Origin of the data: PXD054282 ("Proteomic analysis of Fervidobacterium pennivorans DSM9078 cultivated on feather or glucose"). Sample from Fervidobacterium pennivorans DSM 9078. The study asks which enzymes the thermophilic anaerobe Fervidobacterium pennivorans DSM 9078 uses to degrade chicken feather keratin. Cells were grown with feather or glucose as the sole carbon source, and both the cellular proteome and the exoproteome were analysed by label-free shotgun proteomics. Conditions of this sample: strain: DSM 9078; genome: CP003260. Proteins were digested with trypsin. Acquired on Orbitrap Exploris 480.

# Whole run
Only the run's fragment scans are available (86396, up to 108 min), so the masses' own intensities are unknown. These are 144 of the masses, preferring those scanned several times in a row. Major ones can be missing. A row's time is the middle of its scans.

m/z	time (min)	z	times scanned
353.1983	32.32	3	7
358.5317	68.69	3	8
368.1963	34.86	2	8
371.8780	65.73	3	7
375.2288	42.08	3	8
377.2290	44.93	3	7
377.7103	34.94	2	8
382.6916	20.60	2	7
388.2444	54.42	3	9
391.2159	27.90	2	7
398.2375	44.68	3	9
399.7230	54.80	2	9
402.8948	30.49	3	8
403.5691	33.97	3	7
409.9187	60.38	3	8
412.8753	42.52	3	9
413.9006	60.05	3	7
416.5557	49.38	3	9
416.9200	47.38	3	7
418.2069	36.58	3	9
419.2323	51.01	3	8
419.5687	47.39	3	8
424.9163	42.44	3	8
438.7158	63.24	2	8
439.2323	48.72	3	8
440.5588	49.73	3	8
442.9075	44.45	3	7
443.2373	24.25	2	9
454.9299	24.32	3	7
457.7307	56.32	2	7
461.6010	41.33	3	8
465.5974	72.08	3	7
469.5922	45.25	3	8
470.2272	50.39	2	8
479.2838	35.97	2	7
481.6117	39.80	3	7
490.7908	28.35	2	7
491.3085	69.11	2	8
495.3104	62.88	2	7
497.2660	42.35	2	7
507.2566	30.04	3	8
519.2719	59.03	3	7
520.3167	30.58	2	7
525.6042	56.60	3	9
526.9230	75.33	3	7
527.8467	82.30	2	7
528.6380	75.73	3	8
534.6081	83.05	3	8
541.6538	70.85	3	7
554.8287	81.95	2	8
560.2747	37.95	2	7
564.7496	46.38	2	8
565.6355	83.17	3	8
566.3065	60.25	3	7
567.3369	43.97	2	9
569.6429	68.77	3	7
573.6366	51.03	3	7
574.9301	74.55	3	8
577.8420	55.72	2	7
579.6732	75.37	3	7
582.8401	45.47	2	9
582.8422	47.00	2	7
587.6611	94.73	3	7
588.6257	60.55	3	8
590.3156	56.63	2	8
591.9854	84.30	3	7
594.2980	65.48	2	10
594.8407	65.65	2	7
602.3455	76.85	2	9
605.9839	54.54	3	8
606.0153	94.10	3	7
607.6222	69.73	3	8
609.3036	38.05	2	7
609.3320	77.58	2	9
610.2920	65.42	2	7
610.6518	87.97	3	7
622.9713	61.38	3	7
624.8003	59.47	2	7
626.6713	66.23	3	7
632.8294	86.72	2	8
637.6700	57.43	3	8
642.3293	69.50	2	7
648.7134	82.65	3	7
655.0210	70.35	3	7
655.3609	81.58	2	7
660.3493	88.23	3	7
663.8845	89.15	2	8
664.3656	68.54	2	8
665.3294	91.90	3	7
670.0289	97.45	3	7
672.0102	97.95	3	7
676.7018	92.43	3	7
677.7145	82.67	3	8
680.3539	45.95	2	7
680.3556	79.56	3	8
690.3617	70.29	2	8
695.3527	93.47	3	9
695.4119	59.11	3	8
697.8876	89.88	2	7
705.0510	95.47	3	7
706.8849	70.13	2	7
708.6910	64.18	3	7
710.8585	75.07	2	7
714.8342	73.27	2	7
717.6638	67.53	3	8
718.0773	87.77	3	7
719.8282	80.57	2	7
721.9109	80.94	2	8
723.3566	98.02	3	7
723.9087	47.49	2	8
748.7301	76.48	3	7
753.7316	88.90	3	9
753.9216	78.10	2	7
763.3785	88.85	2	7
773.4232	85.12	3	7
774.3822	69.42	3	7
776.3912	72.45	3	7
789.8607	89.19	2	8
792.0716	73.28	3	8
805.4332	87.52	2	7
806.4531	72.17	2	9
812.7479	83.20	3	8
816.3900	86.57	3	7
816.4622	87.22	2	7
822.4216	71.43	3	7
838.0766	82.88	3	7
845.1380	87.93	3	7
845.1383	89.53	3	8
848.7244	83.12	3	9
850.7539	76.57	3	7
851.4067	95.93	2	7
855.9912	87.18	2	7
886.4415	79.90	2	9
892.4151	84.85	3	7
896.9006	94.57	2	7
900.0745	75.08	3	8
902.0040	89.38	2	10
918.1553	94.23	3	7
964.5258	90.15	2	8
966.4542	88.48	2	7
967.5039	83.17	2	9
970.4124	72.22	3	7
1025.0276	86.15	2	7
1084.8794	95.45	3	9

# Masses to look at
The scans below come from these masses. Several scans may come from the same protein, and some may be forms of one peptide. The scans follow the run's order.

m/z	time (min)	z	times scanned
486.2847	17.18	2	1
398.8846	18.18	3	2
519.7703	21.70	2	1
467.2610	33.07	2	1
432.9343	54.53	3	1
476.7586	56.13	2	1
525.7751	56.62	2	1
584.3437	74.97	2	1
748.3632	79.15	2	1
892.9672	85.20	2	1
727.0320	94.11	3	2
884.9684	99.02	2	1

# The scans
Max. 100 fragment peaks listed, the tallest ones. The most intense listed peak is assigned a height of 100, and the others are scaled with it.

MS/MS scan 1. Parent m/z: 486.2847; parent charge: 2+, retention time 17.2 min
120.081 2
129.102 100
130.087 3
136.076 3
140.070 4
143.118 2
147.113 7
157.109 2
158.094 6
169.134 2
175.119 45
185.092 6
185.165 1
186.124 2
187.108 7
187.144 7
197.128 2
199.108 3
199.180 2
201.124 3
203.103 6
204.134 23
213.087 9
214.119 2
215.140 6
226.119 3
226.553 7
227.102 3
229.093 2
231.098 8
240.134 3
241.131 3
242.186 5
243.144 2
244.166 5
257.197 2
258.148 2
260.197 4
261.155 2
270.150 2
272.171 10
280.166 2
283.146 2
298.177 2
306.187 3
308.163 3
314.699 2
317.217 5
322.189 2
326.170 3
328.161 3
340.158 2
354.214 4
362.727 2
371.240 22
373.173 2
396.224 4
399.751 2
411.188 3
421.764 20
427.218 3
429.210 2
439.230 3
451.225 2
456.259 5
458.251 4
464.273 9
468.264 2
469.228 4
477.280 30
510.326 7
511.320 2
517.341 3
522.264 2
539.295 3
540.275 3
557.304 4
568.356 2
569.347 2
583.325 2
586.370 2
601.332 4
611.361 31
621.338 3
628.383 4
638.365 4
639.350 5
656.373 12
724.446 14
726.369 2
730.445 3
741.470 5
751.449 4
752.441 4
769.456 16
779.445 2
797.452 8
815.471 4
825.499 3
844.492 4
Rank 1: ETITRPVR, favoured, 80%
Fragment annotation: y1-H2O = 157.109; y1-NH3 = 158.094; y1 = 175.119; a2 = 203.103; b2-H2O = 213.087; b2 = 231.098; y5-NH3 2+ = 306.187; y5 2+ = 314.699; b3-H2O = 326.170; y3-NH3 = 354.214; y6-NH3 2+ = 362.727; y3 = 371.240; y7 2+ = 421.764; b4-H2O = 427.218; precursor-H2O 2+ = 477.280; b5-H2O = 583.325; b5 = 601.332; y5-NH3 = 611.361; y5 = 628.383; y6-NH3 = 724.446; y6 = 741.470; a7 = 769.456; b7-H2O = 779.445; b7 = 797.452; y7-NH3 = 825.499

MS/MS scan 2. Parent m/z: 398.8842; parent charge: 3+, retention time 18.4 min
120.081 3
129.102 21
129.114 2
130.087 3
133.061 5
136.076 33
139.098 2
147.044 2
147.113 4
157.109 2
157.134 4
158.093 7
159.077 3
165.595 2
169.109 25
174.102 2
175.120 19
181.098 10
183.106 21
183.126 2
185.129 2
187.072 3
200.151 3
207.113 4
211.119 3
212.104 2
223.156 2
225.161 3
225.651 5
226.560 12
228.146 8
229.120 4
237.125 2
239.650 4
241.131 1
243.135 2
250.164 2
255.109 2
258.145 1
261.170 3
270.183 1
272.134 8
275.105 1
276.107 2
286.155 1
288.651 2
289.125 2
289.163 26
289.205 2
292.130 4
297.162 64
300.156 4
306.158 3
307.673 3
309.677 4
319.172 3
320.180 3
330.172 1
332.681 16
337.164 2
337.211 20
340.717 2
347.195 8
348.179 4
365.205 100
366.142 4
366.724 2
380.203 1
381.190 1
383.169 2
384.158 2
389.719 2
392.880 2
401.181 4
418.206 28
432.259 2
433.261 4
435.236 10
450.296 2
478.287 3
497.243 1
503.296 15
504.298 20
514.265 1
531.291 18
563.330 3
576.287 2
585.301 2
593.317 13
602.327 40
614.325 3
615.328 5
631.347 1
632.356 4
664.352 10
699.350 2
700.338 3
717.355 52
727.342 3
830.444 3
Rank 1: RAHIDALENR, secure, 99%
Fragment annotation: a1 = 129.114; y1-H2O = 157.109; internal-AL-CO = 157.134; y1-NH3 = 158.093; internal-DA-CO = 159.077; b3-H2O 2+ = 174.102; y1 = 175.120; b3 2+ = 183.106; internal-AL = 185.129; internal-DA = 187.072; a2 = 200.151; b2-NH3 = 211.119; b2 = 228.146; internal-ID = 229.120; b4 2+ = 239.650; internal-LE = 243.135; y2-NH3 = 272.134; b5-NH3 2+ = 288.651; y2 = 289.163; b5 2+ = 297.162; internal-IDA = 300.156; b6 2+ = 332.681; a3 = 337.211; b3-H2O = 347.195; b3-NH3 = 348.179; b3 = 365.205; precursor-H2O 3+ = 392.880; y3-NH3 = 401.181; y3 = 418.206; a4 = 450.296; b4 = 478.287; y4-NH3 = 514.265; y4 = 531.291; b5-NH3 = 576.287; y5-NH3 = 585.301; b5 = 593.317; y5 = 602.327; b6 = 664.352; y6-H2O = 699.350; y6 = 717.355; y7 = 830.444

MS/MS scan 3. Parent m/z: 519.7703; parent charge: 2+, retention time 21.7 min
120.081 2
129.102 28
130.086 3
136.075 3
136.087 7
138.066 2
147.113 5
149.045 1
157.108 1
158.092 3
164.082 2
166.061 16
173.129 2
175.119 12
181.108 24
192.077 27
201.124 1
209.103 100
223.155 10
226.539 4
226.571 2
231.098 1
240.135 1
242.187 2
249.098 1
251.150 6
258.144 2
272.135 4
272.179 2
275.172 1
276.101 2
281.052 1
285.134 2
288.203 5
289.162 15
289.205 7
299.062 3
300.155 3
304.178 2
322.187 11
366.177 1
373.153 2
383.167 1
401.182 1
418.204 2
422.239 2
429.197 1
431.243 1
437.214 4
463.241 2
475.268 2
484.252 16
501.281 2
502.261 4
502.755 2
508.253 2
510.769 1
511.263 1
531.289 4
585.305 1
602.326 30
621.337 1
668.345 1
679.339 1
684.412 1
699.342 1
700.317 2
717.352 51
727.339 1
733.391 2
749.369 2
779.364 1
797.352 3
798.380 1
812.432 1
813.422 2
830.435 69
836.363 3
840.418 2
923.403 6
Compared with scan 2, the neutral mass is about 156.10 Da lighter. Recurring here: that scan's y1, y2, y3, y4, y5, y6 and y7. Shifted by that mass: scan 2's b3 to 209.103 (b2 here), b4 to 322.187 (b3 here), b5 to 437.214 (b4 here), b6 to 508.253 (b5 here).
Rank 1: AHIDALENR, secure, 99%
Fragment annotation: y1-H2O = 157.108; y1-NH3 = 158.092; y1 = 175.119; a2 = 181.108; b2 = 209.103; internal-HI-CO = 223.155; internal-HI = 251.150; y2-NH3 = 272.135; y2 = 289.162; internal-IDA = 300.155; b3-H2O = 304.178; b3 = 322.187; internal-HID = 366.177; y3-NH3 = 401.182; y3 = 418.204; internal-DALE = 429.197; b4 = 437.214; y8 2+ = 484.252; b5 = 508.253; precursor-H2O 2+ = 510.769; y4 = 531.289; y5-NH3 = 585.305; y5 = 602.326; b6 = 621.337; y6-H2O = 699.342; y6 = 717.352; y7-H2O = 812.432; y7 = 830.435

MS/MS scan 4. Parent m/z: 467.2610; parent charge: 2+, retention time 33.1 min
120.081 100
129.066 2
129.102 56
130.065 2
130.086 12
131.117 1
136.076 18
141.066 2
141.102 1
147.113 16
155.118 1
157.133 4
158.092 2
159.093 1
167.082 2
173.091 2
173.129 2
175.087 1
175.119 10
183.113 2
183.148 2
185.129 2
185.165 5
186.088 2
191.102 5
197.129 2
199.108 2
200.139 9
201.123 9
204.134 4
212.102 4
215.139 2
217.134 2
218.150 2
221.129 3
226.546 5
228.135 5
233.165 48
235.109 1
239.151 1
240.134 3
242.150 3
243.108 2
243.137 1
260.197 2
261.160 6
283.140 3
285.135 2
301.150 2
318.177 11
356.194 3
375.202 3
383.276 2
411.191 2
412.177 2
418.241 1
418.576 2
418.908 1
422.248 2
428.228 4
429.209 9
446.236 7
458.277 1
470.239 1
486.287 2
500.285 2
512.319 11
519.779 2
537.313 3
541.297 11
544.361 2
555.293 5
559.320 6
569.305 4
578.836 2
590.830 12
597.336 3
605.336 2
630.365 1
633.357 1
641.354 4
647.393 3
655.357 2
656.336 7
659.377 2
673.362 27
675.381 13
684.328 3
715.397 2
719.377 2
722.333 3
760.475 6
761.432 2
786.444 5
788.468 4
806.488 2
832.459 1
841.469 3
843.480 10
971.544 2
Rank 1: FINIQNGK, secure, 99%
Fragment annotation: immonium F = 120.081; y1-H2O = 129.102; y1-NH3 = 130.086; y1 = 147.113; internal-IN-CO = 200.139; y2 = 204.134; internal-IN = 228.135; a2 = 233.165; internal-IQ = 242.150; internal-QN = 243.108; b2 = 261.160; y3-NH3 = 301.150; y3 = 318.177; internal-NIQ = 356.194; b3 = 375.202; y4-H2O = 428.228; y4-NH3 = 429.209; y4 = 446.236; internal-NIQN = 470.239; y5 = 559.320; y6-NH3 = 656.336; y6 = 673.362; y7 = 786.444

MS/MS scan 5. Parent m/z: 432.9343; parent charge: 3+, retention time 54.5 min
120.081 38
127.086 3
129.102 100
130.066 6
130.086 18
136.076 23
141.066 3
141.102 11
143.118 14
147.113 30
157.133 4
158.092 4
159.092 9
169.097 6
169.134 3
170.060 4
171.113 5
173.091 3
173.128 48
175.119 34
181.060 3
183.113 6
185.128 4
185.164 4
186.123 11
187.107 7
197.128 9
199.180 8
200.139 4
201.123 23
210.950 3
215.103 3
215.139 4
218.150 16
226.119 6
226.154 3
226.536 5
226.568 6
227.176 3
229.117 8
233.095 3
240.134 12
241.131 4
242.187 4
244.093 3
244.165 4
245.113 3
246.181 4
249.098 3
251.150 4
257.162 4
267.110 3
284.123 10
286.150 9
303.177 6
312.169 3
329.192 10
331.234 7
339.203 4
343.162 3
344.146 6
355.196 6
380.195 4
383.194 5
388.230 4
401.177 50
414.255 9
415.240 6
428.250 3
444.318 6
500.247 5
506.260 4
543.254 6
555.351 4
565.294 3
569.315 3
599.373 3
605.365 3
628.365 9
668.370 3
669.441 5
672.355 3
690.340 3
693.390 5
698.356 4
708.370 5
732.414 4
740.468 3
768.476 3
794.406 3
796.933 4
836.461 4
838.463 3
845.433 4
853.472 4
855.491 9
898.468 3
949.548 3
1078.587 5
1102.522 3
Rank 1: SLLKDAPQILAK, secure, 99%
Fragment annotation: y1-H2O = 129.102; y1-NH3 = 130.086; y1 = 147.113; a2 = 173.128; b2-H2O = 183.113; y2-H2O = 200.139; b2 = 201.123; y2 = 218.150; internal-DAP = 284.123; y3 = 331.234; internal-PQI = 339.203; y8 2+ = 428.250; y4 = 444.318; y5-NH3 = 555.351; b6 = 628.365; y7 = 740.468; y8-NH3 = 838.463; b8 = 853.472; y8 = 855.491

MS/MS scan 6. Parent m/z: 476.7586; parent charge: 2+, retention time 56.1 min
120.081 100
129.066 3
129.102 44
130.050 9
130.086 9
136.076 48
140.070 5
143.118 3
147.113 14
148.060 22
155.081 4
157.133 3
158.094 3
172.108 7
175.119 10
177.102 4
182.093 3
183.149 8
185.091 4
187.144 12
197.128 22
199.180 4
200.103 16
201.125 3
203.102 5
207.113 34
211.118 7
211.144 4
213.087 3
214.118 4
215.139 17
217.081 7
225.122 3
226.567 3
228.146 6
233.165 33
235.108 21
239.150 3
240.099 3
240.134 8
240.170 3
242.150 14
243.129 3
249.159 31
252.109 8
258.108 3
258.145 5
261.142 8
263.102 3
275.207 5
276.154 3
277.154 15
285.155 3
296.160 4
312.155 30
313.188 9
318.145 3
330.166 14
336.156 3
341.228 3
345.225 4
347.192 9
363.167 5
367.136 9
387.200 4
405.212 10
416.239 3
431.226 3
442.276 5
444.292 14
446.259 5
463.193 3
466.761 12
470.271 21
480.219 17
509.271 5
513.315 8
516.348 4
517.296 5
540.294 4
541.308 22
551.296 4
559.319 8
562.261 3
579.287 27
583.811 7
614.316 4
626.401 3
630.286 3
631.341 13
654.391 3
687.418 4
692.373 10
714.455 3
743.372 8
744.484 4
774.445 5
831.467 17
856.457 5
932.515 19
Rank 1: NHDLVIIE, favoured, 80%
Fragment annotation: y1-H2O = 130.050; y1 = 148.060; b2 = 252.109; y2 = 261.142; b3 = 367.136; b4-NH3 = 463.193; b4 = 480.219; a5 = 551.296; b5-NH3 = 562.261; b5 = 579.287; b6 = 692.373

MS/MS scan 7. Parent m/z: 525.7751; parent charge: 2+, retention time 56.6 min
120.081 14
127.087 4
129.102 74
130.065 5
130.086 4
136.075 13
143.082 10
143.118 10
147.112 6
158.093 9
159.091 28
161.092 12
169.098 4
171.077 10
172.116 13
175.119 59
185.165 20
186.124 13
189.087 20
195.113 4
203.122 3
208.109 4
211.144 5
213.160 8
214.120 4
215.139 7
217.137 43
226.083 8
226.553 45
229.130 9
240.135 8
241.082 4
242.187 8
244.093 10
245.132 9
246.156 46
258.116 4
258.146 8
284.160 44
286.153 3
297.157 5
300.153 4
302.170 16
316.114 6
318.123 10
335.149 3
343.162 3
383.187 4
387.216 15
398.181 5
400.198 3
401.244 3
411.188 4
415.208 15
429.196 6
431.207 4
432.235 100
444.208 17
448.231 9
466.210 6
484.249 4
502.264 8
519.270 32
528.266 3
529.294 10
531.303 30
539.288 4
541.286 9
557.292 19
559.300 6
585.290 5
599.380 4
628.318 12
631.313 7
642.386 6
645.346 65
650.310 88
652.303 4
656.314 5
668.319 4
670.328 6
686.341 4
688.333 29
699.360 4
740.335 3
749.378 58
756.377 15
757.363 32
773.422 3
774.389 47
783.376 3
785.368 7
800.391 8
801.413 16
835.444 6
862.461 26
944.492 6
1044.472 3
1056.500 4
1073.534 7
Rank 1: STLVMALC[+57.0215]R, uncertain, 50%; or STIVMALC[+57.0215]R, uncertain, 50%
Leucine and isoleucine cannot be told apart here.
Fragment annotation (best match): y1-NH3 = 158.093; a2 = 161.092; b2-H2O = 171.077; y1 = 175.119; b2 = 189.087; b3-H2O = 284.160; b3 = 302.170; y2-NH3 = 318.123; y2 = 335.149; y3-NH3 = 431.207; y3 = 448.231; y4 = 519.270; y5 = 650.310; y6 = 749.378; y7 = 862.461
Probably mixed in: MLKEEGIENVWAR/3 at m/z 525.60, with b2 = 245.132; y2 = 246.156; y3 = 432.235; y4 = 531.303; b5 = 631.313; y5 = 645.346; b6 = 688.333; y6 = 774.389; b7 = 801.413; y8 = 944.492; y9 = 1073.534

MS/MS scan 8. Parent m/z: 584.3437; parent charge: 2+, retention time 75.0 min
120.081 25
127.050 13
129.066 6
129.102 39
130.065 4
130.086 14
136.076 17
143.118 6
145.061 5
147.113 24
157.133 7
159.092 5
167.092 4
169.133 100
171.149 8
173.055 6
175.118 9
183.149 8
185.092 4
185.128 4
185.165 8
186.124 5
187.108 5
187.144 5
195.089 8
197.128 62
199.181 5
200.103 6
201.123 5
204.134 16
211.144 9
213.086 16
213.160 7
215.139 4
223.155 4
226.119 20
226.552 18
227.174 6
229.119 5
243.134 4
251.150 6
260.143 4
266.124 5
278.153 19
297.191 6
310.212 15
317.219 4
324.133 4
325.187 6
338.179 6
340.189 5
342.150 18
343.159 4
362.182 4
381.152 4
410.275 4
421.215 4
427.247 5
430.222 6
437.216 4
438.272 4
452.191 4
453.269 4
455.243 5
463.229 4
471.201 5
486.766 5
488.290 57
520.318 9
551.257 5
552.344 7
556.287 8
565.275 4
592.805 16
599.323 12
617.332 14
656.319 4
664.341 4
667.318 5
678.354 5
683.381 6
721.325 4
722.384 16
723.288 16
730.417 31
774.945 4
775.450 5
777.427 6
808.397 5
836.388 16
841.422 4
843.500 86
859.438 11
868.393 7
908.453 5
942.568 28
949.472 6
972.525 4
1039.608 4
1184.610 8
Rank 1: GAPVLLEPIMK, secure, 99%
Fragment annotation: b2 = 129.066; y1-H2O = 129.102; y1-NH3 = 130.086; y1 = 147.113; b3 = 226.119; y2-H2O = 260.143; y2 = 278.153; a4 = 297.191; internal-PVL = 310.212; b4 = 325.187; internal-LEP = 340.189; a5 = 410.275; b5 = 438.272; internal-LLEP = 453.269; y4 = 488.290; y9 2+ = 520.318; y5-H2O = 599.323; y5 = 617.332; y6 = 730.417; y7 = 843.500; y8 = 942.568

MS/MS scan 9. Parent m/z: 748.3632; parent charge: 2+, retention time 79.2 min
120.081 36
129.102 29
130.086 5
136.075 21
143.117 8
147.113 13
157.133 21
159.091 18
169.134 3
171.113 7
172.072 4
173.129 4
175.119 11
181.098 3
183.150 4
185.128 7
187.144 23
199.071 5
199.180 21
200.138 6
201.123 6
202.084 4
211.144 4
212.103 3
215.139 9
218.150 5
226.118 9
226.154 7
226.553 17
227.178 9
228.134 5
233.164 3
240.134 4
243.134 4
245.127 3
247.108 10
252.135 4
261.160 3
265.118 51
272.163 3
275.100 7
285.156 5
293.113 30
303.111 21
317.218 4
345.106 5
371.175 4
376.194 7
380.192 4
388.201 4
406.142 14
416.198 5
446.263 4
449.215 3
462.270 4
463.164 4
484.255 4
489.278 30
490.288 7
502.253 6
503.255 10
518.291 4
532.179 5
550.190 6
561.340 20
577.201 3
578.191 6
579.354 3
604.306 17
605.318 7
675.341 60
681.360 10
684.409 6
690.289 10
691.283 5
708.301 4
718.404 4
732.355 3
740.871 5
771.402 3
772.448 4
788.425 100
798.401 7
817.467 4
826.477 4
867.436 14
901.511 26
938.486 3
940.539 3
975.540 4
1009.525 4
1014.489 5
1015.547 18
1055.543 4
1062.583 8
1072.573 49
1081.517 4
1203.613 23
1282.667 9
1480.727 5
Rank 1: EYMGNIIADLNSR, secure, 99%
Fragment annotation: immonium Y = 136.075; internal-IA-CO = 157.133; internal-GN = 172.072; y1 = 175.119; internal-IA = 185.128; internal-NI-CO = 200.138; internal-NS = 202.084; internal-NI = 228.134; y2-NH3 = 245.127; a2 = 265.118; b2-H2O = 275.100; internal-GNI = 285.156; b2 = 293.113; internal-MGN = 303.111; y3 = 376.194; b3-H2O = 406.142; internal-MGNI = 416.198; b4-H2O = 463.164; y4 = 489.278; b5-H2O = 577.201; b5-NH3 = 578.191; y5 = 604.306; y6 = 675.341; b6-H2O = 690.289; b6 = 708.301; y7-NH3 = 771.402; y7 = 788.425; y8 = 901.511; y9 = 1015.547; y10-NH3 = 1055.543; y10 = 1072.573; y11 = 1203.613

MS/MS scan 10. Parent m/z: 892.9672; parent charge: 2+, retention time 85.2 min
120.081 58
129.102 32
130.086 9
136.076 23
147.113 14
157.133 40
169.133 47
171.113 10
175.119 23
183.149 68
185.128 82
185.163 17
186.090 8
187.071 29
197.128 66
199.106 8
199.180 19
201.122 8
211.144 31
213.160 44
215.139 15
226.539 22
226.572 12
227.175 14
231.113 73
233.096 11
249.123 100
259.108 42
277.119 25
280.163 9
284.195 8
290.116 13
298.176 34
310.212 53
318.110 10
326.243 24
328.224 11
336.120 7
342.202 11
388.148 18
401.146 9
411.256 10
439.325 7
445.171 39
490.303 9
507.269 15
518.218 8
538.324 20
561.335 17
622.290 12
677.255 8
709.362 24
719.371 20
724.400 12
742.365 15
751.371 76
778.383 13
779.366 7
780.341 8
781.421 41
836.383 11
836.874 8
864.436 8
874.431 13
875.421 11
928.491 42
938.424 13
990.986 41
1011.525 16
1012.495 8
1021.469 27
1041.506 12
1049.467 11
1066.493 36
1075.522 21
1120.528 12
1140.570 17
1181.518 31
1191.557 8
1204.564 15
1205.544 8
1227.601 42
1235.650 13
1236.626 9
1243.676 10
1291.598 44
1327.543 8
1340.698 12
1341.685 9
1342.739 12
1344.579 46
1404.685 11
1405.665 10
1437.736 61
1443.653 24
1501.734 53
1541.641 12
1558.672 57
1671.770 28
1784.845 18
Rank 1: ALVPLSEM[+15.9949]FGYATTLR, secure, 99%
Fragment annotation: immonium F = 120.081; immonium Y = 136.076; a2 = 157.133; y1 = 175.119; b2 = 185.128; b3 = 284.195; internal-PLS = 298.176; internal-LVP = 310.212; y4 = 490.303; y5 = 561.335; y13-CH4SO 2+ = 719.371; y6 = 724.400; y13-H2O 2+ = 742.365; y13 2+ = 751.371; y7 = 781.421; y8 = 928.491; y9-CH4SO = 1011.525; y9 = 1075.522; y10-CH4SO = 1140.570; y10 = 1204.564; y11-CH4SO = 1227.601; y11 = 1291.598; y12 = 1404.685; y13-CH4SO = 1437.736; y13 = 1501.734
Probably mixed in: EFEGMTPVLIDVYDQNDNRYEK/3 at m/z 892.41, with y1 = 147.113; b2 = 277.119; y5 = 709.362; y8 = 1066.493; y9 = 1181.518; y10 = 1344.579; y11 = 1443.653; y12 = 1558.672; y13 = 1671.770; y14 = 1784.845

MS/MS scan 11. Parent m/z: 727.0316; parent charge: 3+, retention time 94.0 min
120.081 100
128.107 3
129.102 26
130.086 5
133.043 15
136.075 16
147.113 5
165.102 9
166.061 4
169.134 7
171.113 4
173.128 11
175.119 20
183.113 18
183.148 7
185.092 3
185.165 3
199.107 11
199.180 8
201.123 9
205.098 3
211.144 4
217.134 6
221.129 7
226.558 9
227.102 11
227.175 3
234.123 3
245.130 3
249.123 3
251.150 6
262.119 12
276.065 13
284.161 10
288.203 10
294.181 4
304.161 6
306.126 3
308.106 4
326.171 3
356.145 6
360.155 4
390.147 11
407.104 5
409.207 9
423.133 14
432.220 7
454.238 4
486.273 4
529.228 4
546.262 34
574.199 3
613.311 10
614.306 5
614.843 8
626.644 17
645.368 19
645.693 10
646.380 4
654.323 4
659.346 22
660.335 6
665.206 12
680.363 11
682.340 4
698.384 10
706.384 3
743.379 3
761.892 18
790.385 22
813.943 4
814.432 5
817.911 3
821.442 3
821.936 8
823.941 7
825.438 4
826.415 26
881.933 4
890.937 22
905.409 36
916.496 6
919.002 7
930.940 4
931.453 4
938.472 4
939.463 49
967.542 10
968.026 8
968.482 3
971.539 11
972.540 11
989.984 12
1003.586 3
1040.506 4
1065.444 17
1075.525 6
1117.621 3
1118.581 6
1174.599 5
Rank 1: VTTPEEYMGNIIADLNSRR, secure, 99%
Fragment annotation: immonium Y = 136.075; a2 = 173.128; y1 = 175.119; b2-H2O = 183.113; b2 = 201.123; b3-H2O = 284.161; internal-PEE = 356.145; y11 2+ = 614.843; y16 3+ = 626.644; y12 2+ = 680.363; y6-NH3 = 743.379; y13 2+ = 761.892; y14 2+ = 826.415; y15-H2O 2+ = 881.933; y15 2+ = 890.937; y16 2+ = 939.463; y17 2+ = 989.984; y18 2+ = 1040.506

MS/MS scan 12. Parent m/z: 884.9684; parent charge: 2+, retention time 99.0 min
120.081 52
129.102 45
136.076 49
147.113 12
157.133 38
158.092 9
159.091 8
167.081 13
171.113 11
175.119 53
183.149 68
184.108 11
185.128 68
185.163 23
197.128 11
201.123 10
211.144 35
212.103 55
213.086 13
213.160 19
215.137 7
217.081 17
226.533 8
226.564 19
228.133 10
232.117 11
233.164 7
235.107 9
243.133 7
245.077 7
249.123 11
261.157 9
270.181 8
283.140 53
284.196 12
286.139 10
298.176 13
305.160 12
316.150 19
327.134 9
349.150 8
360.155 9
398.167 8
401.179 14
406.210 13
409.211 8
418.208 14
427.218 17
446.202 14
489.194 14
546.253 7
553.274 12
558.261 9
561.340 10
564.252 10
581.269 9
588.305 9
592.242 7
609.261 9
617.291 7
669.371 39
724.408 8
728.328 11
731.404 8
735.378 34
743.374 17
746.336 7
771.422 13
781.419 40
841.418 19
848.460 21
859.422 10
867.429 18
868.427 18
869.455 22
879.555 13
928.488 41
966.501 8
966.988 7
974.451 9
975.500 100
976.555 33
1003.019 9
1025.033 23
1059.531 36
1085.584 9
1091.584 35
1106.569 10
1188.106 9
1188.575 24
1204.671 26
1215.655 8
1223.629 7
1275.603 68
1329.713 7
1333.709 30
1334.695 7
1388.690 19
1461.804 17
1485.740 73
Compared with scan 10, this peptide measures about 16.00 Da lighter. The peaks in common include that scan's b2, b3, y1, y5, y7 and y8. Shifted by that mass: that scan's y9 to 1059.531, y10 to 1188.575, y11 to 1275.603, y12 to 1388.690, y13 to 1485.740.
Rank 1: ALVPLSEMFGYATTLR, secure, 99%
Fragment annotation: immonium F = 120.081; immonium Y = 136.076; a2 = 157.133; y1-NH3 = 158.092; y1 = 175.119; b2 = 185.128; b3 = 284.196; internal-PLS = 298.176; internal-PLSE = 427.218; internal-PLSEM = 558.261; y5 = 561.340; y13 2+ = 743.374; y7 = 781.419; y8 = 928.488; y9 = 1059.531; y10 = 1188.575; y11 = 1275.603; y12 = 1388.690; y13 = 1485.740

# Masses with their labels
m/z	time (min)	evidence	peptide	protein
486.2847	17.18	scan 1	ETITRPVR (uncertain)	fusA, if the peptide is right
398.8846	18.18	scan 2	RAHIDALENR	fusA
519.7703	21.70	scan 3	AHIDALENR	fusA
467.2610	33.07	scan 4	FINIQNGK	Cobyric acid synthase (H9UE18)
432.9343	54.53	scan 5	SLLKDAPQILAK	Cobyric acid synthase (H9UE18)
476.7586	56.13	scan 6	NHDLVIIE (uncertain)	Cobyric acid synthase (H9UE18), if the peptide is right
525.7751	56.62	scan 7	STLVMALC[+57.0215]R (I or L uncertain)	Cobyric acid synthase (H9UE18)
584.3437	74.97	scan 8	GAPVLLEPIMK	fusA
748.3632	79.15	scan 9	EYMGNIIADLNSR	fusA
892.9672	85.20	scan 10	ALVPLSEM[+15.9949]FGYATTLR	fusA
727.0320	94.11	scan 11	VTTPEEYMGNIIADLNSRR	fusA
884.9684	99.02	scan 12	ALVPLSEMFGYATTLR	fusA

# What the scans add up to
- Scans 2, 3, 8, 9, 10, 11 and 12: 6 peptides of Elongation factor G (fusA, H9UDA0). These scans cover residues 598-608, 611-638 and 646-661 of its 692 residues. Scan 1 may belong here too.
- Scans 4, 5 and 7: 3 peptides of Cobyric acid synthase (Ferpe_1704, H9UE18). These scans cover residues 15-23, 44-51 and 202-213 of its 279 residues. Scan 6 may belong here too.